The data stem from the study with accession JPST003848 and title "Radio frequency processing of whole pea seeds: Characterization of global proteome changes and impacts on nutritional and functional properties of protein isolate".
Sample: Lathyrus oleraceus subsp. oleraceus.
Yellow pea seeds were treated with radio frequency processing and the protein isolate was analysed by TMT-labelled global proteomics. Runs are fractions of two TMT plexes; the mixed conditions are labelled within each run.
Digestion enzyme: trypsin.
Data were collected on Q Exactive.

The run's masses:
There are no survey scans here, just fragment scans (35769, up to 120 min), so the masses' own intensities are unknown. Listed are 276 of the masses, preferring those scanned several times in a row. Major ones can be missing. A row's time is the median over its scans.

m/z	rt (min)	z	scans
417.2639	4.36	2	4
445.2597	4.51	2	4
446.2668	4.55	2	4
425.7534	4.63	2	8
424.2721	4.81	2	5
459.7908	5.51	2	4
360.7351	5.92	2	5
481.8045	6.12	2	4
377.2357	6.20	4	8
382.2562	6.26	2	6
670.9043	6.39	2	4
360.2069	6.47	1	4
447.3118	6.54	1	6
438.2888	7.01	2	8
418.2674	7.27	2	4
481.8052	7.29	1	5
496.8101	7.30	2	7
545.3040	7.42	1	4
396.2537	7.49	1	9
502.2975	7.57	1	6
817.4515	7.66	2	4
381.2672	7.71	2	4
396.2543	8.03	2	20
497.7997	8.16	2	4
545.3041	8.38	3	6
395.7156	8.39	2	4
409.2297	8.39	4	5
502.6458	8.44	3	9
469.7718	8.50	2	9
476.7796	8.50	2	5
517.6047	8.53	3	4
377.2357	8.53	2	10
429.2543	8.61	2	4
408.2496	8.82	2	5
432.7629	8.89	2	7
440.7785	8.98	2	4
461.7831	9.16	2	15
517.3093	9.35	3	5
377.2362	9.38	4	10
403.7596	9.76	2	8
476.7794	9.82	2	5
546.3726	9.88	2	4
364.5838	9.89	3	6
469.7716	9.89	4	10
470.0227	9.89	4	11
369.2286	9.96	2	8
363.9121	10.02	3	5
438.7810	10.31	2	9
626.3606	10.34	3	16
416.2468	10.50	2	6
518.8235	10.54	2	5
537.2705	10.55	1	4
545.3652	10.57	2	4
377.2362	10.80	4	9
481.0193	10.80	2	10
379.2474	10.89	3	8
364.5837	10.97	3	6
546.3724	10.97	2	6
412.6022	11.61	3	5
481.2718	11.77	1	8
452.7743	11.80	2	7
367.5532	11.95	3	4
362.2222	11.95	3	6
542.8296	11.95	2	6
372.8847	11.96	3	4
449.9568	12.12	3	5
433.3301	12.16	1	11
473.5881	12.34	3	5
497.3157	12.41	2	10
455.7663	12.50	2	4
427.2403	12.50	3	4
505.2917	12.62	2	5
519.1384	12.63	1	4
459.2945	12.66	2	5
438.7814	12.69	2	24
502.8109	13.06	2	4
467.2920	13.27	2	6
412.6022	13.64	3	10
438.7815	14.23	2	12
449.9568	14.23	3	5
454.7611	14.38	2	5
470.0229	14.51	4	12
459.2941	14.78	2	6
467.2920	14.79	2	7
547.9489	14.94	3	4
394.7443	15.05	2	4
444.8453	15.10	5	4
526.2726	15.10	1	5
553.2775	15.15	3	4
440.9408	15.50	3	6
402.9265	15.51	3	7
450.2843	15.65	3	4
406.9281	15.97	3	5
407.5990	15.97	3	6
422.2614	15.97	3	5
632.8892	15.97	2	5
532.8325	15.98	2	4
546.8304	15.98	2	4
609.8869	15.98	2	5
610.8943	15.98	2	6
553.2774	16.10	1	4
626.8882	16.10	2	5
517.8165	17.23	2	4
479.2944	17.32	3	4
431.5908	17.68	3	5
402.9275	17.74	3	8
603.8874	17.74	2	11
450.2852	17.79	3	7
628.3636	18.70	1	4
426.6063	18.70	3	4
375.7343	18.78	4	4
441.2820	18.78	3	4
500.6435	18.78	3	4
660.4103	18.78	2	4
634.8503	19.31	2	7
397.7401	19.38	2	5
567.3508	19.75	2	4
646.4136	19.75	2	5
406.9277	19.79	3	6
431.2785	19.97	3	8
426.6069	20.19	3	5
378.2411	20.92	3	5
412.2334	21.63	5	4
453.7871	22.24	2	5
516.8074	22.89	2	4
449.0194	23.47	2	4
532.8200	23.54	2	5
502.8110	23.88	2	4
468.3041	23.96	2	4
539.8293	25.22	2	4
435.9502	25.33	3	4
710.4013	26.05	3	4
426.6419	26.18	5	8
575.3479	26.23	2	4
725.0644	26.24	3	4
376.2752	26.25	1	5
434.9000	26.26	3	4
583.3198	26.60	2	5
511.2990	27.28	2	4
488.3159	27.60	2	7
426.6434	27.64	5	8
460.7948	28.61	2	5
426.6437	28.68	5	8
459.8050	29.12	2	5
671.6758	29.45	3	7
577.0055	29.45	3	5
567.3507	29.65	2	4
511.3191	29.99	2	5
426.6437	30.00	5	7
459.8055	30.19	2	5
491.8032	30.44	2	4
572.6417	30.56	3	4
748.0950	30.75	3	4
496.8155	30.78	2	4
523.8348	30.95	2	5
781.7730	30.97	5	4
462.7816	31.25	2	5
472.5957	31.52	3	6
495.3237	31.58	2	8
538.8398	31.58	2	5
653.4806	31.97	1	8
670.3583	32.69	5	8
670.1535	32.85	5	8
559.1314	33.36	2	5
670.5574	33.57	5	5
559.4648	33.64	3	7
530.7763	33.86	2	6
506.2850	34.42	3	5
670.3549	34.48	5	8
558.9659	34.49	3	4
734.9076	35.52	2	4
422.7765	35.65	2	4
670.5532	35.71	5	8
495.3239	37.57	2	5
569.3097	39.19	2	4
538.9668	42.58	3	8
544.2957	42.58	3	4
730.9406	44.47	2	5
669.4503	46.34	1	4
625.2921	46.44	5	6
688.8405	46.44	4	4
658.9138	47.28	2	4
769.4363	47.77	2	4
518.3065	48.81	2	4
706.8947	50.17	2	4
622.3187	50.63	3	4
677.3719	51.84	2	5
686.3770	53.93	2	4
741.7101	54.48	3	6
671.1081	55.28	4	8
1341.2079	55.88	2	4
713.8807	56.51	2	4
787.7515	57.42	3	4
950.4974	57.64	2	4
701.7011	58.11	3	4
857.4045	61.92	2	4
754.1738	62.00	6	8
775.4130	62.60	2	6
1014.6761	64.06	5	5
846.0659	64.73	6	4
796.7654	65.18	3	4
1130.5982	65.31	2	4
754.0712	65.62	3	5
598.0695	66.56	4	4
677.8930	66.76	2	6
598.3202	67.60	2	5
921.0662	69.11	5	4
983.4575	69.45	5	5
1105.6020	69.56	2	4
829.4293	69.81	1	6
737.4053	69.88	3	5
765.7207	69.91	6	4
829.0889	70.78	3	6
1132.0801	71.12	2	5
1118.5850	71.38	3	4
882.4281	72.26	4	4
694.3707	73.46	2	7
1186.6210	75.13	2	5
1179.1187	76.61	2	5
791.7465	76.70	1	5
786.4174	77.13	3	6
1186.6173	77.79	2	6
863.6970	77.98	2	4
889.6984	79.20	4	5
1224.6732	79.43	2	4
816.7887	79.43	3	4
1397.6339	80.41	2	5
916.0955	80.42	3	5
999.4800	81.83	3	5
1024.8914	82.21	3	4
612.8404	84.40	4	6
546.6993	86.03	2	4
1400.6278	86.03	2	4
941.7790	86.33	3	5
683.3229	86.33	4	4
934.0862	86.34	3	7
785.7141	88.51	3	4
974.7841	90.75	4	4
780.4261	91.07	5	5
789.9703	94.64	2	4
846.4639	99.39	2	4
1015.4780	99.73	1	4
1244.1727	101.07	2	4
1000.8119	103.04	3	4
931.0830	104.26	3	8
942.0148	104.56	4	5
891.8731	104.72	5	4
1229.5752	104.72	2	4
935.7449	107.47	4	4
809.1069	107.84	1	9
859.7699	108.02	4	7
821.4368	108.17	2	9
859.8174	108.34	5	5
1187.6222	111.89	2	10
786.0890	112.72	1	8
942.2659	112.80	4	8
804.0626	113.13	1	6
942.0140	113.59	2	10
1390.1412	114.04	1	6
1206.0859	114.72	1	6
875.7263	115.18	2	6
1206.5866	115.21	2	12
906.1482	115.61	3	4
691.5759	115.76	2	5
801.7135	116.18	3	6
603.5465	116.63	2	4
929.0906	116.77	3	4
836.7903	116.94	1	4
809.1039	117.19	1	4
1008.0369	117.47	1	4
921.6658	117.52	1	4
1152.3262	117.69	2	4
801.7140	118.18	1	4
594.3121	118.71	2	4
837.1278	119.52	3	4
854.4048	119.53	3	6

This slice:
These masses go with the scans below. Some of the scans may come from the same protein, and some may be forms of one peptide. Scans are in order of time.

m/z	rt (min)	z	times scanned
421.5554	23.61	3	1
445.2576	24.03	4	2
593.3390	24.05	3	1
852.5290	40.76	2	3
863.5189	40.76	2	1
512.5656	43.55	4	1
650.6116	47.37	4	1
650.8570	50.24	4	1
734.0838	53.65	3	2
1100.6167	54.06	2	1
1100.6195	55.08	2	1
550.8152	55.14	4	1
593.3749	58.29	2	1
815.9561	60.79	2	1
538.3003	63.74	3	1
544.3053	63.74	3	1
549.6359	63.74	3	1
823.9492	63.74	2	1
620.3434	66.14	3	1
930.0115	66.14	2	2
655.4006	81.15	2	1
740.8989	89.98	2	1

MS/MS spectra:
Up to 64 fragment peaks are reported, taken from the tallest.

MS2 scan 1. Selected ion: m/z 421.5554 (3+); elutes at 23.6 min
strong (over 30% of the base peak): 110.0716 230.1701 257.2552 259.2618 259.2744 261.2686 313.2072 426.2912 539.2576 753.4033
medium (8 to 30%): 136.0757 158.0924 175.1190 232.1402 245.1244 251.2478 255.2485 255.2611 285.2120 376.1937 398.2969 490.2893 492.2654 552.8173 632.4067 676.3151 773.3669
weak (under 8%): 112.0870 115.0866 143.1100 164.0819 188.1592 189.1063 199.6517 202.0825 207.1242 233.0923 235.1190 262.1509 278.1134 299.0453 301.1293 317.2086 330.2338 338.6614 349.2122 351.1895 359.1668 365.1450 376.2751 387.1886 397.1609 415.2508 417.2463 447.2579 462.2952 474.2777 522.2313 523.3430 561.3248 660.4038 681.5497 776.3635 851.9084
Sequences that fit:
1. (+229.16)-M(+15.99)LPHYNSR (prob. 99%)
Peak identities: Imm-H (110.0716), Imm-R-NH3 (112.0870), Imm-Y (136.0757), y1-NH3 (158.0924), y1 (175.1190), whole tag (230.1701), y2-NH3 (245.1244), y2 (262.1509), y5²⁺ (338.6614), a1 (349.2122), y3-NH3 (359.1668), internal YNS (365.1450), y3 (376.1937), y6²⁺ (387.1886), b2-CH4SO (426.2912), a2 (462.2952), b2 (490.2893), y4-NH3 (522.2313), b3-CH4SO (523.3430), y4 (539.2576), b4-CH4SO (660.4038), y5 (676.3151), y6 (773.3669)

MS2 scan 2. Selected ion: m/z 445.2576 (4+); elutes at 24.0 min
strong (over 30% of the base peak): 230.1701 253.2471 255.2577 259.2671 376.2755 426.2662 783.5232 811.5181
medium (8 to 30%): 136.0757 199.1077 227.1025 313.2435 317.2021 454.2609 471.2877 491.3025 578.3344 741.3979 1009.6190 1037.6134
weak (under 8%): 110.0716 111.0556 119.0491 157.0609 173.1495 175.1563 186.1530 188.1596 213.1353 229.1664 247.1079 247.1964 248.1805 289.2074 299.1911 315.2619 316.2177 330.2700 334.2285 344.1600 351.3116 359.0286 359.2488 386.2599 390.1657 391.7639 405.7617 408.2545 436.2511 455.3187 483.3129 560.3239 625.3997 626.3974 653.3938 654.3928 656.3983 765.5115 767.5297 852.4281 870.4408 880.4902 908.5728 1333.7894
Sequences that fit:
1. (+229.16)-SHK(+229.16)PEYSN(+0.98)K(+229.16) (prob. 99%)
Peak identities: Imm-H (110.0716), Imm-Y (136.0757), internal PE-CO (199.1077), internal PE (227.1025), whole tag (230.1701), a1 (289.2074), b1 (317.2021), y1-NH3 (359.2488), y1 (376.2755), internal PEY (390.1657), a2 (426.2662), b2-H2O (436.2511), b2 (454.2609), internal K(+229.16)P (455.3187), y2 (491.3025), y3-H2O (560.3239), y3 (578.3344), y4 (741.3979), a3 (783.5232), b3 (811.5181), y5-H2O (852.4281), y5 (870.4408), b4 (908.5728), a5 (1009.6190), b5 (1037.6134)

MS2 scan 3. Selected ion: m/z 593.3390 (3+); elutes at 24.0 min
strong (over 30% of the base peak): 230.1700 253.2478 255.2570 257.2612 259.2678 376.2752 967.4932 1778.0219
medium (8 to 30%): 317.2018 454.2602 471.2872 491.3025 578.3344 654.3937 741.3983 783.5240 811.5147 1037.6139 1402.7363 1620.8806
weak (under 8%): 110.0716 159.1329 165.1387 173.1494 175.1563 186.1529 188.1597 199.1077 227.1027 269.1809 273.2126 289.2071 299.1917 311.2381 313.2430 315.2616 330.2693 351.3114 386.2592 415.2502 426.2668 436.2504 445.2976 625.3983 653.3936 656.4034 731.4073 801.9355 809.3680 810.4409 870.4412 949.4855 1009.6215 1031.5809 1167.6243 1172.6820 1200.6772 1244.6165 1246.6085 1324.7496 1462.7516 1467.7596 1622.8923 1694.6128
Same neutral mass as scan 2, at another charge and at about the same time. The peaks in common include scan 2's b2, b3, b5, y1, y2, y3, y4 and y5.
Sequences that fit:
1. (+229.16)-SHK(+229.16)PEYSN(+0.98)K(+229.16) (prob. 99%)
Peak identities: Imm-H (110.0716), whole tag (230.1700), a1 (289.2071), b1 (317.2018), y1 (376.2752), a2 (426.2668), b2-H2O (436.2504), b2 (454.2602), y2 (491.3025), y3 (578.3344), y8²⁺ (731.4073), y4 (741.3983), a3 (783.5240), b3 (811.5147), y5 (870.4412), y6-H2O (949.4855), y6 (967.4932), a5 (1009.6215), b5 (1037.6139), a6 (1172.6820), b6 (1200.6772), y7 (1324.7496), b8 (1402.7363)

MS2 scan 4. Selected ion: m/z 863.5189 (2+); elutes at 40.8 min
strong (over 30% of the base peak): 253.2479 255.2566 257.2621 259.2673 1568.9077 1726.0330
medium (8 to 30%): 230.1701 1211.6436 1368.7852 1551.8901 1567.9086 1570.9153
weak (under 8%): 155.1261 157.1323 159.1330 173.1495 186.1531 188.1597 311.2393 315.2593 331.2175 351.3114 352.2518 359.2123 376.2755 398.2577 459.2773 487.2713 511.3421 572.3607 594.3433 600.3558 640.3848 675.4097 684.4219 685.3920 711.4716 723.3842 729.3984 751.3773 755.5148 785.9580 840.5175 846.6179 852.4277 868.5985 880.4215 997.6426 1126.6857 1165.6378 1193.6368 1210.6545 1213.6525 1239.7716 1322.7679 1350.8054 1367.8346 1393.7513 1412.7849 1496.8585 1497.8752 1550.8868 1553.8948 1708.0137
Sequences that fit:
1. (+229.16)-EQIEELK(+229.16)K(+229.16) with a sodium ion in place of a proton (+21.982 Da); the site is not settled (prob. 40%)
Peak identities: whole tag (230.1701), a1 (331.2175), b1 (359.2123), y1 (376.2755), a2 (459.2773), b2 (487.2713), a3 (572.3607), b3 (600.3558), y7-H2O²⁺ (675.4097), y7²⁺ (684.4219), b4 (729.3984), y3 (846.6179), a5 (852.4277), b5 (880.4215), y4 (997.6426), y5 (1126.6857), y6 (1239.7716), y7-NH3 (1350.8054), y7 (1367.8346), p (1726.0330)

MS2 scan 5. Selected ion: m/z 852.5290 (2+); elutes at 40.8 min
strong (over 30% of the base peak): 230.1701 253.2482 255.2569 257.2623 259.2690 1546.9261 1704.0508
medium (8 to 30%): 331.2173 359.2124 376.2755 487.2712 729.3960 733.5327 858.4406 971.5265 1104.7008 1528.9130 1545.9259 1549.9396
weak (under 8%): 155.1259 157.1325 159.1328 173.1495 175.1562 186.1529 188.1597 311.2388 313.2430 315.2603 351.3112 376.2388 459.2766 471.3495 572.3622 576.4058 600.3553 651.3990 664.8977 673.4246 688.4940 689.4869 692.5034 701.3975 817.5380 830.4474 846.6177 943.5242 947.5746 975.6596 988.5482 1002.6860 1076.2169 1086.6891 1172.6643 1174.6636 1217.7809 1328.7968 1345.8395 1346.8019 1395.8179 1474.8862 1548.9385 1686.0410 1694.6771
Sequences that fit:
1. (+229.16)-EQIEELK(+229.16)K(+229.16) (prob. 99%)
Peak identities: whole tag (230.1701), a1 (331.2173), b1 (359.2124), y1 (376.2755), a2 (459.2766), b2 (487.2712), a3 (572.3622), b3 (600.3553), b7²⁺ (664.8977), y7²⁺ (673.4246), a4 (701.3975), b4 (729.3960), y2 (733.5327), a5 (830.4474), y3 (846.6177), b5 (858.4406), a6 (943.5242), b6 (971.5265), y4 (975.6596), y5-H2O (1086.6891), y5 (1104.7008), y6 (1217.7809), y7 (1345.8395), p (1704.0508)

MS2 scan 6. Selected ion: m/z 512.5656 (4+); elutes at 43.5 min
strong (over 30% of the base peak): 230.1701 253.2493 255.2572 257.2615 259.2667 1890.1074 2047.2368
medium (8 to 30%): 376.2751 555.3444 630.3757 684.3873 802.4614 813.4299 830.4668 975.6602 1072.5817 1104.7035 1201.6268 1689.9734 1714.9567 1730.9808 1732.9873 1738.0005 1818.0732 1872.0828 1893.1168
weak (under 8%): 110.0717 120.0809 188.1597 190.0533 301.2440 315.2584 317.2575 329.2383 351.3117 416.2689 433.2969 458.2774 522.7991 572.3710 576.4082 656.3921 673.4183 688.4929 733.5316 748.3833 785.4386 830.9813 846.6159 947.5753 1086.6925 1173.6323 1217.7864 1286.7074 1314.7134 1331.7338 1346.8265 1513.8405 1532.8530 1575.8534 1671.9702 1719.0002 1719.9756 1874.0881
Relative to scan 5, this peptide measures about 343.19 Da heavier. The peaks in common include scan 5's y1, y2, y3, y4, y5 and y6. Moved by the same mass: scan 5's b4 to 1072.5817 (b7 here), b5 to 1201.6268 (b8 here), b6 to 1314.7134 (b9 here).
Sequences that fit:
1. (+229.16)-VSREQ(+0.98)IEELK(+229.16)K(+229.16) (prob. 98%)
Peak identities: whole tag (230.1701), a1 (301.2440), b1 (329.2383), y1 (376.2751), b2 (416.2689), b3-NH3 (555.3444), b3 (572.3710), b4-NH3 (684.3873), y2 (733.5316), b5-NH3 (813.4299), y3 (846.6159), y4 (975.6602), b7 (1072.5817), y5-H2O (1086.6925), y5 (1104.7035), a8 (1173.6323), b8 (1201.6268), y6 (1217.7864), a9 (1286.7074), b9 (1314.7134), y7 (1346.8265), b10 (1671.9702), y10 (1719.0002), p (2047.2368)

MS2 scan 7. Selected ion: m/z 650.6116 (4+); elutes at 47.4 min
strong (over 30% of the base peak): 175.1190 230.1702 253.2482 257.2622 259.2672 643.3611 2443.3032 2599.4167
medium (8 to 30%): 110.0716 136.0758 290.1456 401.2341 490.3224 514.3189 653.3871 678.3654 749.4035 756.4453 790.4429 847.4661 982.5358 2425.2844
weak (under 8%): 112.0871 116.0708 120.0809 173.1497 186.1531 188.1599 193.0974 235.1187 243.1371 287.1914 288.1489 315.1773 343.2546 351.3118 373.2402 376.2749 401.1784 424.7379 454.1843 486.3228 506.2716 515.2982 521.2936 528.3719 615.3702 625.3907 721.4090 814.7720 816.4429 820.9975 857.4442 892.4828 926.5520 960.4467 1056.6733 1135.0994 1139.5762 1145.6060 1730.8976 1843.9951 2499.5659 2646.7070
Sequences that fit:
1. (+229.16)-GNLELLGLK(+229.16)NEQQEREDR (prob. 99%)
Peak identities: Imm-R-NH3 (112.0871), y1 (175.1190), whole tag (230.1702), b1 (287.1914), y4²⁺ (288.1489), y2 (290.1456), a2 (373.2402), y3-H2O (401.1784), b2 (401.2341), a3 (486.3228), b3 (514.3189), internal GLK(+229.16) (528.3719), a4 (615.3702), b4 (643.3611), b5 (756.4453), y12-NH3²⁺ (857.4442), b7 (926.5520), y7 (960.4467), y12 (1730.8976), y13 (1843.9951), p (2599.4167)

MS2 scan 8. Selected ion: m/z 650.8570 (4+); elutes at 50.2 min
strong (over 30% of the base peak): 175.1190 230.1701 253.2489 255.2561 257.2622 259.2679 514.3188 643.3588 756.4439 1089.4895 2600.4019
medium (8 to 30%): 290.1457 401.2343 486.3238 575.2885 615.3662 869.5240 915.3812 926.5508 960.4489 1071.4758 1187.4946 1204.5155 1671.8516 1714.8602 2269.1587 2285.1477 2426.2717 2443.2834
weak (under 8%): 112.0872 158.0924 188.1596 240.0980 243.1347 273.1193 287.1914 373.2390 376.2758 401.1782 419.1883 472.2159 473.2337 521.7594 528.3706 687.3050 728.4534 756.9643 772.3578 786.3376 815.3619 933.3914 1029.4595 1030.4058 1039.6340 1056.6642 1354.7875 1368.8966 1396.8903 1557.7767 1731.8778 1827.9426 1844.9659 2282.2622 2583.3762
Relative to scan 7, the neutral mass is about 0.98 Da heavier. Recurring here: that scan's b2, b3, b4, b5, b7, y1, y2 and y7. Moved by the same mass: that scan's y12 to 1731.8778, y13 to 1844.9659.
Sequences that fit:
1. (+229.16)-GNLELLGLK(+229.16)N(+0.98)EQQEREDR (prob. 98%)
Peak identities: Imm-R-NH3 (112.0872), y1-NH3 (158.0924), y1 (175.1190), whole tag (230.1701), internal LE (243.1347), y2-NH3 (273.1193), b1 (287.1914), y2 (290.1457), a2 (373.2390), y3-H2O (401.1782), b2 (401.2343), y3 (419.1883), y7-NH3²⁺ (472.2159), a3 (486.3238), b3 (514.3188), internal GLK(+229.16) (528.3706), y4 (575.2885), a4 (615.3662), b4 (643.3588), y5-NH3 (687.3050), a5 (728.4534), b5 (756.4439), y6-NH3 (815.3619), b6 (869.5240), b7 (926.5508), y7 (960.4489), b8 (1039.6340), y8-H2O (1071.4758), y8 (1089.4895), y9-NH3 (1187.4946), y9 (1204.5155), a9 (1368.8966), b9 (1396.8903), y12-NH3 (1714.8602), y12 (1731.8778), y13-NH3 (1827.9426), y13 (1844.9659), b17 (2426.2717), p (2600.4019)

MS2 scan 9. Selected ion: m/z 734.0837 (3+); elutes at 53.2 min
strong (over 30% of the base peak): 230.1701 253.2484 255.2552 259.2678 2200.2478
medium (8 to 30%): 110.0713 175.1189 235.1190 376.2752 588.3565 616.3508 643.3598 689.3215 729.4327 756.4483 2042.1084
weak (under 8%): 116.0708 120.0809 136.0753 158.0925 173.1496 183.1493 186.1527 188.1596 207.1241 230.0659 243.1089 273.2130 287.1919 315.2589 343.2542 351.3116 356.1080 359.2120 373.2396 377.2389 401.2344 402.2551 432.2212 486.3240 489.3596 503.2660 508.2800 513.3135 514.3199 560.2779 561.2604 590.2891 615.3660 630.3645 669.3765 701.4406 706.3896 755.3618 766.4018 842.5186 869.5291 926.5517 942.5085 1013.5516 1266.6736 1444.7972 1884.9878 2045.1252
Against scan 8, this peptide measures about 400.17 Da lighter. Shared peaks include scan 8's b1, b2, b3, b4, b5, b6, b7 and y1. Shifted by that mass: scan 8's y7 to 560.2779 (y4 here), y8 to 689.3215 (y5 here), y13 to 1444.7972 (y10 here).
Sequences that fit:
1. (+229.16)-GNLELLGLK(+229.16)N(+0.98)EQQER (prob. 95%)
Peak identities: y1-NH3 (158.0925), y1 (175.1189), whole tag (230.1701), b1 (287.1919), a2 (373.2396), b2 (401.2344), y3 (432.2212), a3 (486.3240), b3 (514.3199), y4 (560.2779), a4 (615.3660), b4 (643.3598), y5 (689.3215), b5 (756.4483), b6 (869.5291), b7 (926.5517), y10 (1444.7972), p (2200.2478)

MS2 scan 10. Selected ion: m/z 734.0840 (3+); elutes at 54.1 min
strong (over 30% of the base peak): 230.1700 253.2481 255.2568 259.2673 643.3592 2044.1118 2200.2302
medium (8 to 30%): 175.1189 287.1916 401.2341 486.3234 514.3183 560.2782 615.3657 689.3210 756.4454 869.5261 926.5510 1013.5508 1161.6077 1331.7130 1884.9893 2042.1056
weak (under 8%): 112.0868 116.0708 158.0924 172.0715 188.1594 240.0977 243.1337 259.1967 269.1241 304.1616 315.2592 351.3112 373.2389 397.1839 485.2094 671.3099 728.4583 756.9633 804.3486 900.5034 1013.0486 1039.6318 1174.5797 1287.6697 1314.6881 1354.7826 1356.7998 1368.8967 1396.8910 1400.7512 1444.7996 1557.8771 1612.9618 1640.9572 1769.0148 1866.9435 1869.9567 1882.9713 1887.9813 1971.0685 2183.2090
The same precursor as scan 9. Recurring here: scan 9's b4, b5, b6, b7, y1, y4, y5 and y10.
Sequences that fit:
1. (+229.16)-GNLELLGLK(+229.16)N(+0.98)EQQER (prob. 99%)
Peak identities: Imm-R-NH3 (112.0868), y1-NH3 (158.0924), y1 (175.1189), whole tag (230.1700), a1 (259.1967), b1 (287.1916), y2 (304.1616), a2 (373.2389), b2 (401.2341), a3 (486.3234), b3 (514.3183), y4 (560.2782), a4 (615.3657), b4 (643.3592), y5-H2O (671.3099), y5 (689.3210), b5 (756.4454), y6 (804.3486), b6 (869.5261), y13²⁺ (900.5034), b7 (926.5510), b8 (1039.6318), y7 (1161.6077), y9-NH3 (1314.6881), y9 (1331.7130), a9 (1368.8967), b9 (1396.8910), y10 (1444.7996), y11 (1557.8771), a11 (1612.9618), b11 (1640.9572), b12 (1769.0148), p (2200.2302)

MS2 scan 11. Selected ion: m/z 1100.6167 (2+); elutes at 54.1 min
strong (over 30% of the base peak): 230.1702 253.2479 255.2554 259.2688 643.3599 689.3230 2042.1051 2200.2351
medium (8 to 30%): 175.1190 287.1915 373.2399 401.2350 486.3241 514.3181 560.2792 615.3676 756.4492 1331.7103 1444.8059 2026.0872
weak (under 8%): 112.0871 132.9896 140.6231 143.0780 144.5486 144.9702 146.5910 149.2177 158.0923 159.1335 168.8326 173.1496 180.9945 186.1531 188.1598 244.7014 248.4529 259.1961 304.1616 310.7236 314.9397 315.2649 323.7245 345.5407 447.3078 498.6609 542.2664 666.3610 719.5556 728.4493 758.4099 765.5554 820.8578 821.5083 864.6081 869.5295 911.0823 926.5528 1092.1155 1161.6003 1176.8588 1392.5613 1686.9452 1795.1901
Same neutral mass as scan 9, in a different charge state. The peaks in common include scan 9's b4, b5, b6, b7, y1, y4, y5 and y10.
Sequences that fit:
1. (+229.16)-GNLELLGLK(+229.16)N(+0.98)EQQER (prob. 99%)
Peak identities: Imm-R-NH3 (112.0871), y1-NH3 (158.0923), y1 (175.1190), whole tag (230.1702), a1 (259.1961), b1 (287.1915), y2 (304.1616), a2 (373.2399), b2 (401.2350), a3 (486.3241), b3 (514.3181), y4-H2O (542.2664), y4 (560.2792), a4 (615.3676), b4 (643.3599), y9²⁺ (666.3610), y5 (689.3230), a5 (728.4493), b5 (756.4492), b6 (869.5295), b7 (926.5528), p-NH3²⁺ (1092.1155), y7 (1161.6003), y9 (1331.7103), y10 (1444.8059), p (2200.2351)

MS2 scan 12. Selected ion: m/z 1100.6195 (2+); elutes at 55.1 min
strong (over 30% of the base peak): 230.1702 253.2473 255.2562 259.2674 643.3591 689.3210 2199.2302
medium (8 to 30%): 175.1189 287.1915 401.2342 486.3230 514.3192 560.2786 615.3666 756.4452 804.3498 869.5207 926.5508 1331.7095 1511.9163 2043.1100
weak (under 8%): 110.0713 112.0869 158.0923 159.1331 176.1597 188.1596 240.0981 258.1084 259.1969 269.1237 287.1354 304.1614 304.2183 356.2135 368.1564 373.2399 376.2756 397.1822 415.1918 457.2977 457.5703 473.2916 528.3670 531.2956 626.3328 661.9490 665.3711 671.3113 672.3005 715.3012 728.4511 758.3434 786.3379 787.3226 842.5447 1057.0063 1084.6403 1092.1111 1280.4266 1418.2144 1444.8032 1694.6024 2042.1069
The same neutral mass as scan 9, in a different charge state, but 2 min later. The peaks in common include that scan's b4, b5, b6, b7, y1, y4, y5 and y10.
Sequences that fit:
1. (+229.16)-GNLELLGLK(+229.16)N(+0.98)EQQER (prob. 99%)
Peak identities: Imm-R-NH3 (112.0869), y1-NH3 (158.0923), y1 (175.1189), whole tag (230.1702), internal EQ-H2O (240.0981), internal EQ (258.1084), a1 (259.1969), y2-NH3 (287.1354), b1 (287.1915), y2 (304.1614), a2 (373.2399), b2 (401.2342), y3-NH3 (415.1918), internal K(+229.16)N(+0.98) (473.2916), a3 (486.3230), b3 (514.3192), internal GLK(+229.16) (528.3670), y4 (560.2786), a4 (615.3666), b4-NH3 (626.3328), b4 (643.3591), y5-H2O (671.3113), y5-NH3 (672.3005), y5 (689.3210), a5 (728.4511), b5 (756.4452), y6-H2O (786.3379), y6-NH3 (787.3226), y6 (804.3498), b6 (869.5207), b7 (926.5508), p-NH3²⁺ (1092.1111), y9 (1331.7095), y10 (1444.8032), b10 (1511.9163)

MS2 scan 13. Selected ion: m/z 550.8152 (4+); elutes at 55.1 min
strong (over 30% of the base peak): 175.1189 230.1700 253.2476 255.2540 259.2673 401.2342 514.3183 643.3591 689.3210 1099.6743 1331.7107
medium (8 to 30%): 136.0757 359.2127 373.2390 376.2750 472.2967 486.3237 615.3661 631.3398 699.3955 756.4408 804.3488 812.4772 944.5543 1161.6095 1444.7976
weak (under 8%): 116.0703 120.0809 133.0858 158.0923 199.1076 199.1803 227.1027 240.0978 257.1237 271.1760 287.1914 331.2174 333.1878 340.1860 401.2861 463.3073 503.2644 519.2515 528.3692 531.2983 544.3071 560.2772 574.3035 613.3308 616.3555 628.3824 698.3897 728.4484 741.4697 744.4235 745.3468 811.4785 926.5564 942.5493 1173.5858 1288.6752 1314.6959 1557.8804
The same neutral mass as scan 10, at another charge. Recurring here: scan 10's y1, y4, y5, y6, y7, y9, y10 and y11.
Sequences that fit:
1. (+229.16)-GNLELLGLK(+229.16)N(+0.98)EQQER (prob. 99%)
Peak identities: y1-NH3 (158.0923), y1 (175.1189), whole tag (230.1700), internal QQ (257.1237), b1 (287.1914), a2 (373.2390), b2 (401.2342), a3 (486.3237), b3 (514.3183), internal GLK(+229.16) (528.3692), y4 (560.2772), a4 (615.3661), b4 (643.3591), y5 (689.3210), a5 (728.4484), b5 (756.4408), y6 (804.3488), b11-NH3²⁺ (812.4772), b7 (926.5564), y7 (1161.6095), y9-NH3 (1314.6959), y9 (1331.7107), y10 (1444.7976), y11 (1557.8804)

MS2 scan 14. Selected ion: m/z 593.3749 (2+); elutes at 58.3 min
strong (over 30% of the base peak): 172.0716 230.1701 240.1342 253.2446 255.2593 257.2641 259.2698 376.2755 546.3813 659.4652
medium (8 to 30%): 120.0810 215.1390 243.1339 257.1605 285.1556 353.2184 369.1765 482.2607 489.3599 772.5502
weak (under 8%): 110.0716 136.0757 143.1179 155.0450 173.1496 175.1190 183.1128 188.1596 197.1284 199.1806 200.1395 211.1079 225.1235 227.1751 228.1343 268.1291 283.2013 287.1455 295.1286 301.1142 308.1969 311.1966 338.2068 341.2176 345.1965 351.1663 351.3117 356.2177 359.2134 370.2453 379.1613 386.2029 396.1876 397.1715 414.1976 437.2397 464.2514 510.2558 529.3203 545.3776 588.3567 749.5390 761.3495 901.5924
Sequences that fit:
1. GNLELLGLK(+229.16) (prob. 99%)
Peak identities: b2-NH3 (155.0450), b2 (172.0716), internal LL-CO (199.1806), internal NL-CO (200.1395), internal LE-CO (215.1390), internal LE-H2O (225.1235), internal LL (227.1751), internal NL (228.1343), whole tag (230.1701), internal LE (243.1339), a3 (257.1605), b3-NH3 (268.1291), b3 (285.1556), internal LEL-H2O (338.2068), internal LEL (356.2177), y1 (376.2755), a4 (386.2029), b4-H2O (396.1876), b4-NH3 (397.1715), b4 (414.1976), y2 (489.3599), b5-NH3 (510.2558), y3 (546.3813), y4 (659.4652), y5 (772.5502), y6 (901.5924)

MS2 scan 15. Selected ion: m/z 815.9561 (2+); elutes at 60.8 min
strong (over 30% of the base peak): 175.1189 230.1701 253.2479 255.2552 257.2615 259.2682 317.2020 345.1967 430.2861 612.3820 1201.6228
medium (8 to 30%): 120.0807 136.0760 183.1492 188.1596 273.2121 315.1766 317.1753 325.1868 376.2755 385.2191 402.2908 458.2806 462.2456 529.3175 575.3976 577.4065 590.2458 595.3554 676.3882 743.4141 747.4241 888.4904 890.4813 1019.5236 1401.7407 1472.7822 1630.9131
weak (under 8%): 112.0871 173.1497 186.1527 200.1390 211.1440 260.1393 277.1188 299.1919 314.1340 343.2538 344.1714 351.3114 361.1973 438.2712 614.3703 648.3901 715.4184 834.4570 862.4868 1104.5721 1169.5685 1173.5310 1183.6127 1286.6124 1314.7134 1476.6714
Sequences that fit:
1. (+229.16)-SLPSEFEPINLR (prob. 99%)
Peak identities: Imm-R-NH3 (112.0871), Imm-F (120.0807), y1 (175.1189), whole tag (230.1701), internal PSE (314.1340), b1 (317.2020), internal PIN (325.1868), y3-NH3 (385.2191), a2 (402.2908), b2 (430.2861), internal PINL (438.2712), internal PSEFE (590.2458), y5-NH3 (595.3554), y5 (612.3820), b4 (614.3703), a5 (715.4184), b5 (743.4141), a6 (862.4868), y7 (888.4904), b6 (890.4813), b7 (1019.5236), y9 (1104.5721), y10-H2O (1183.6127), y10 (1201.6228), y11 (1314.7134)
Likely co-fragmented peptide: (+229.16)-DIAFASYGDTWR/2 at m/z 815.91, with y2 (361.1973), b2 (458.2806), y3 (462.2456), b3 (529.3175), b4 (676.3882), b5 (747.4241), b6 (834.4570), b9 (1169.5685), y10 (1173.5310), y11 (1286.6124)

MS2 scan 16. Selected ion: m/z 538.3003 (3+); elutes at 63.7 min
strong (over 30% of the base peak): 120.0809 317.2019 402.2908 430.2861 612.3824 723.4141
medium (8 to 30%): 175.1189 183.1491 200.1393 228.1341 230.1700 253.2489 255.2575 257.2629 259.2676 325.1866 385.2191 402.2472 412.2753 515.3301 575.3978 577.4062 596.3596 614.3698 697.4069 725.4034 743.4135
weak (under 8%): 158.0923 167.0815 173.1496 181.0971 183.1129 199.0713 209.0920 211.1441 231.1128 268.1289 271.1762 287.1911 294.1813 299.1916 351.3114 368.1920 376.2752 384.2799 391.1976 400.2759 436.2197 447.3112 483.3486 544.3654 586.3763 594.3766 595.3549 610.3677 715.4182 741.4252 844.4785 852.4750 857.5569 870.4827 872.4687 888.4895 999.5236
Sequences that fit:
1. (+229.16)-SLPSEFE(-18.01)PINLR (prob. 50%)
2. (+229.16)-SLPSE(-18.01)FEPINLR (prob. 25%)
Peak identities (best match): Imm-F (120.0809), y1-NH3 (158.0923), y1 (175.1189), internal E(-18.01)P-CO (181.0971), internal LP-CO (183.1491), internal IN-CO (200.1393), internal E(-18.01)P (209.0920), internal LP (211.1441), internal IN (228.1341), whole tag (230.1700), y2-NH3 (271.1762), b1 (317.2019), internal PIN (325.1866), y3-NH3 (385.2191), y3 (402.2472), a2 (402.2908), b2-H2O (412.2753), b2 (430.2861), internal E(-18.01)PIN (436.2197), y4 (515.3301), a4 (586.3763), y5-NH3 (595.3549), b4-H2O (596.3596), y5 (612.3824), b4 (614.3698), a5 (715.4182), y6 (723.4141), b5-H2O (725.4034), b5 (743.4135), y7-H2O (852.4750), y7 (870.4827), b6-H2O (872.4687), y8 (999.5236)

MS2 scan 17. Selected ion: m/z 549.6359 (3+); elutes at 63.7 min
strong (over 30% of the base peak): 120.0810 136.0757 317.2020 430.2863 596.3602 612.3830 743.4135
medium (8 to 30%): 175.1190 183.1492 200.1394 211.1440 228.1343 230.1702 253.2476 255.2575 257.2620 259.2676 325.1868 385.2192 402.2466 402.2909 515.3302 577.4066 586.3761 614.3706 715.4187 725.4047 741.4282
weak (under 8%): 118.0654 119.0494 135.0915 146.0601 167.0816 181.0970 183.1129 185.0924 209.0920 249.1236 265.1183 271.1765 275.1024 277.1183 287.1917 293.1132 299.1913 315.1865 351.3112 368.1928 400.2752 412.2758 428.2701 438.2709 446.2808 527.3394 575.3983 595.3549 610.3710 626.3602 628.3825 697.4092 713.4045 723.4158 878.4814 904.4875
Sequences that fit: unknown

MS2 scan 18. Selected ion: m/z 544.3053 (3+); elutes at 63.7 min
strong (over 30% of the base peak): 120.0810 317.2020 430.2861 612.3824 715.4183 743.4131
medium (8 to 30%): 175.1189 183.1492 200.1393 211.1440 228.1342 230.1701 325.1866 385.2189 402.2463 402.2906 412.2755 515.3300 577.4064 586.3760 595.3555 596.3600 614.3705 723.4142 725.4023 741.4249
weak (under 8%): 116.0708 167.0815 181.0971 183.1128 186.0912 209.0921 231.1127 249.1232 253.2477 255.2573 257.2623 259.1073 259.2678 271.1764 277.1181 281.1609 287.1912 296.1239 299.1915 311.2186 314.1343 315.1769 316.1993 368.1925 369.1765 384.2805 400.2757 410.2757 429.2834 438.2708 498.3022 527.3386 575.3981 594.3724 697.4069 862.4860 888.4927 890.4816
The same neutral mass as scan 15, in a different charge state, but 3 min later. Shared peaks include scan 15's b1, b2, b4, b5, b6, y1, y5 and y7.
Sequences that fit:
1. (+229.16)-SLPSEFEPINLR (prob. 99%)
Peak identities: Imm-F (120.0810), y1 (175.1189), internal LP-CO (183.1492), internal IN-CO (200.1393), internal LP (211.1440), internal IN (228.1342), whole tag (230.1701), internal EF-CO (249.1232), internal EF-H2O (259.1073), y2-NH3 (271.1764), internal EF (277.1181), internal PSE-H2O (296.1239), internal PSE (314.1343), b1 (317.2020), internal PIN (325.1866), y3-NH3 (385.2189), y3 (402.2463), a2 (402.2906), b2-H2O (412.2755), b2 (430.2861), internal PINL (438.2708), y4-NH3 (498.3022), y4 (515.3300), b3 (527.3386), a4 (586.3760), y5-NH3 (595.3555), b4-H2O (596.3600), y5 (612.3824), b4 (614.3705), a5 (715.4183), y6-H2O (723.4142), b5-H2O (725.4023), y6 (741.4249), b5 (743.4131), a6 (862.4860), y7 (888.4927), b6 (890.4816)

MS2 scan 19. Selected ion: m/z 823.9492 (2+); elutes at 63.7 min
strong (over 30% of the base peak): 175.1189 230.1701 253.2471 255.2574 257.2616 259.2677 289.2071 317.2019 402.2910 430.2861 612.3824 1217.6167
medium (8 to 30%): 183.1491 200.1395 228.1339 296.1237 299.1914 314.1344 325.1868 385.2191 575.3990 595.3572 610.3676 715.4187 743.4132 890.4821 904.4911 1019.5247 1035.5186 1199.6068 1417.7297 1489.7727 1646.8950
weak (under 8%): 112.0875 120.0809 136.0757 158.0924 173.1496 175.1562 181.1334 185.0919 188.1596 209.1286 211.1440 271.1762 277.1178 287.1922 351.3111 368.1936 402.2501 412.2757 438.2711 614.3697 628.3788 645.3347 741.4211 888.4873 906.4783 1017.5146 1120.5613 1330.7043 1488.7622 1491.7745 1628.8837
Sequences that fit: unknown

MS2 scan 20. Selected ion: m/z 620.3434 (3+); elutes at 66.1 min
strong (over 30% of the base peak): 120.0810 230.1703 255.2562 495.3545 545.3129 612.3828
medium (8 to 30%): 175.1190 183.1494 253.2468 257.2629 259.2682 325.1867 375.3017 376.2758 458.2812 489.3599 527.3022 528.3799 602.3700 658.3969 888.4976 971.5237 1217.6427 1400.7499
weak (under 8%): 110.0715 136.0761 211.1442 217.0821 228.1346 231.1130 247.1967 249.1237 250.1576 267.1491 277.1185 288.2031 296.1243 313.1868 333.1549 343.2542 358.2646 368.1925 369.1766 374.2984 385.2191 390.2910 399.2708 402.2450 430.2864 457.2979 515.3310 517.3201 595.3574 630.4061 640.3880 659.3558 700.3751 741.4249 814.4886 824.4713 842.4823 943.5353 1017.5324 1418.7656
Relative to scan 15, this peptide measures about 228.11 Da heavier. The peaks in common include that scan's y1, y5 and y7. Shifted by that mass: scan 15's b1 to 545.3129 (b2 here), b2 to 658.3969 (b3 here), b4 to 842.4823 (b5 here), b5 to 971.5237 (b6 here).
Sequences that fit:
1. (+229.16)-K(+100.02)SLPSEFEPINLR (prob. 90%)
Peak identities: Imm-F (120.0810), y1 (175.1190), internal LP-CO (183.1494), internal LP (211.1442), internal SE (217.0821), internal IN (228.1346), whole tag (230.1703), internal EF-CO (249.1237), internal EF (277.1185), y2 (288.2031), internal PIN (325.1867), y3-NH3 (385.2191), y3 (402.2450), a1 (430.2864), b1 (458.2812), y4 (515.3310), a2 (517.3201), b2-H2O (527.3022), b2 (545.3129), y5-NH3 (595.3574), y5 (612.3828), a3 (630.4061), b3-H2O (640.3880), b3 (658.3969), y6 (741.4249), a5 (814.4886), b5-H2O (824.4713), b5 (842.4823), y7 (888.4976), a6 (943.5353), b6 (971.5237), y8 (1017.5324)

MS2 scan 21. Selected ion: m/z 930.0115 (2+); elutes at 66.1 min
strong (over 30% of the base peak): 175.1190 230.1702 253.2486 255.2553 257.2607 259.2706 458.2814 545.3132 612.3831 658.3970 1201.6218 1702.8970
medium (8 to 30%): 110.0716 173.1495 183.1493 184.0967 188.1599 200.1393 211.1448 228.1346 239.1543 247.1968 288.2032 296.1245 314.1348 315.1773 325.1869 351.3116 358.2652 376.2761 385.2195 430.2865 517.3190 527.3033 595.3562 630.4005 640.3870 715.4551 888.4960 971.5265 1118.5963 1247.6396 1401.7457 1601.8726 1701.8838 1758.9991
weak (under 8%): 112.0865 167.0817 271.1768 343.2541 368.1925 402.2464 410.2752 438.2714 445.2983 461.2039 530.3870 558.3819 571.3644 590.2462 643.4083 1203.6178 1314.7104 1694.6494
The same neutral mass as scan 20, in a different charge state and at about the same time. The peaks in common include that scan's b2, b3, b6, y1, y2, y3, y5 and y7.
Sequences that fit:
1. (+229.16)-K(+100.02)SLPSEFEPINLR (prob. 90%)
Peak identities: Imm-R-NH3 (112.0865), y1 (175.1190), internal LP-CO (183.1493), internal IN-CO (200.1393), internal LP (211.1448), internal IN (228.1346), whole tag (230.1702), y2-NH3 (271.1768), y2 (288.2032), internal PSE-H2O (296.1245), internal PSE (314.1348), internal PIN (325.1869), y3-NH3 (385.2195), y3 (402.2464), a1 (430.2865), internal PINL (438.2714), b1 (458.2814), internal PSEF (461.2039), a2 (517.3190), b2-H2O (527.3033), b2 (545.3132), internal PSEFE (590.2462), y5-NH3 (595.3562), y5 (612.3831), a3 (630.4005), b3-H2O (640.3870), b3 (658.3970), y7 (888.4960), b6 (971.5265), b7 (1118.5963), y10 (1201.6218), b8 (1247.6396), y11 (1314.7104), y12 (1401.7457)

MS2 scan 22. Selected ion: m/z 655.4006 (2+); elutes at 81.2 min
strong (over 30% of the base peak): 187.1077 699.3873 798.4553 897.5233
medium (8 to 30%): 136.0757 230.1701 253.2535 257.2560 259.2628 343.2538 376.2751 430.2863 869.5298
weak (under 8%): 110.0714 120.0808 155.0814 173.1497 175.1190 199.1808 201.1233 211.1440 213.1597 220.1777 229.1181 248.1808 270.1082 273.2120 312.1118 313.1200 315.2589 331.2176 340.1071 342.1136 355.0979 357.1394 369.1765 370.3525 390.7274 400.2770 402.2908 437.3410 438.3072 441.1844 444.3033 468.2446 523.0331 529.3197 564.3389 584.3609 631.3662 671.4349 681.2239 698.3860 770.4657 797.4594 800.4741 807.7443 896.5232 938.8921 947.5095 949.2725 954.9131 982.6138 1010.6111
Sequences that fit:
1. (+229.16)-LSPGDVVIIPA (prob. 99%)
Peak identities: internal PG (155.0814), y2 (187.1077), internal IP (211.1440), internal VI (213.1597), whole tag (230.1701), internal PGD (270.1082), a1 (315.2589), b1 (343.2538), internal SPGD (357.1394), internal PGDV (369.1765), a2 (402.2908), b2 (430.2863), internal PGDVV (468.2446), b4 (584.3609), b5 (699.3873), a6 (770.4657), b6 (798.4553), a7 (869.5298), b7 (897.5233), a8 (982.6138), b8 (1010.6111)

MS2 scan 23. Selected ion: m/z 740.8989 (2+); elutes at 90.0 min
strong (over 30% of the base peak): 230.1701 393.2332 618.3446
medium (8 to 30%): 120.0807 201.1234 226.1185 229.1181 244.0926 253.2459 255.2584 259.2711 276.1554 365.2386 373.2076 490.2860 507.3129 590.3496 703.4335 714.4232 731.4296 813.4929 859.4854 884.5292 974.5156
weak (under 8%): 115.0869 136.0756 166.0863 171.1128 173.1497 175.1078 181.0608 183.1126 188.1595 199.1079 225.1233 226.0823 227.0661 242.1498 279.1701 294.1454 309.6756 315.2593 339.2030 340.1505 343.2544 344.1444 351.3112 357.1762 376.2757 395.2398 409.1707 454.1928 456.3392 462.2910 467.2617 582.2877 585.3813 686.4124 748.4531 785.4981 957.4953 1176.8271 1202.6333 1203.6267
Sequences that fit:
1. (+229.16)-YPQLQDLDLF (prob. 99%)
Peak identities: Imm-F (120.0807), Imm-Y (136.0756), y1 (166.0863), internal DL-CO (201.1234), internal PQ (226.1185), internal DL (229.1181), whole tag (230.1701), internal QL (242.1498), internal QD (244.0926), y2 (279.1701), internal PQL (339.2030), internal DLD (344.1444), internal LQD (357.1762), a1 (365.2386), b1 (393.2332), a2 (462.2910), internal PQLQ (467.2617), b2 (490.2860), internal PQLQD (582.2877), a3 (590.3496), b3 (618.3446), a4 (703.4335), b4 (731.4296), b5 (859.4854), b6-NH3 (957.4953), b6 (974.5156), b8 (1202.6333), b8+i (1203.6267)

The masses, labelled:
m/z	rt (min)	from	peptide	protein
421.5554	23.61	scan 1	(+229.16)-M(+15.99)LPHYNSR	cvc
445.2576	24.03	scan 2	(+229.16)-SHK(+229.16)PEYSN(+0.98)K(+229.16)	cvc
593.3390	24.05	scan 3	(+229.16)-SHK(+229.16)PEYSN(+0.98)K(+229.16)	cvc
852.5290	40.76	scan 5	(+229.16)-EQIEELK(+229.16)K(+229.16)	cvc
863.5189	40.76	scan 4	(+229.16)-EQIEELK(+229.16)K(+229.16) with a sodium ion in place of a proton (+21.982 Da); the site is not settled (only a guess)	cvc, if the peptide is right
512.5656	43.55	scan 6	(+229.16)-VSREQ(+0.98)IEELK(+229.16)K(+229.16)	cvc
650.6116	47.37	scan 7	(+229.16)-GNLELLGLK(+229.16)NEQQEREDR	cvc
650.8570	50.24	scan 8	(+229.16)-GNLELLGLK(+229.16)N(+0.98)EQQEREDR	cvc
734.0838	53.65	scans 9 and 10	(+229.16)-GNLELLGLK(+229.16)N(+0.98)EQQER	cvc
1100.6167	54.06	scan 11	(+229.16)-GNLELLGLK(+229.16)N(+0.98)EQQER	cvc
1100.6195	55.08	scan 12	(+229.16)-GNLELLGLK(+229.16)N(+0.98)EQQER	cvc
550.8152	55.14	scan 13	(+229.16)-GNLELLGLK(+229.16)N(+0.98)EQQER	cvc
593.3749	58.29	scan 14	GNLELLGLK(+229.16)	cvc
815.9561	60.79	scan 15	(+229.16)-SLPSEFEPINLR	cvc
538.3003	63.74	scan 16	(+229.16)-SLPSEFE(-18.01)PINLR (only a guess)	cvc, if the peptide is right
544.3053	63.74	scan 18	(+229.16)-SLPSEFEPINLR	cvc
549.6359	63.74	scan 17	unknown	-
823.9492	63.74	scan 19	unknown	-
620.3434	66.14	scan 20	(+229.16)-K(+100.02)SLPSEFEPINLR	cvc
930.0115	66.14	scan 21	(+229.16)-K(+100.02)SLPSEFEPINLR	cvc
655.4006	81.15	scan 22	(+229.16)-LSPGDVVIIPA	cvc
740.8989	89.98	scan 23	(+229.16)-YPQLQDLDLF	cvc

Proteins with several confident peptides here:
- Scans 1, 2, 3, 5, 6, 7, 8, 9, 10, 11, 12, 13, 14, 15, 18, 20, 21, 22 and 23: 11 peptides of Convicilin (cvc, Q9M3X6). These scans cover residues 385-395, 403-424, 437-446, 458-465, 477-494 and 508-518 of its 613 residues. Scans 4 and 16 may belong here too.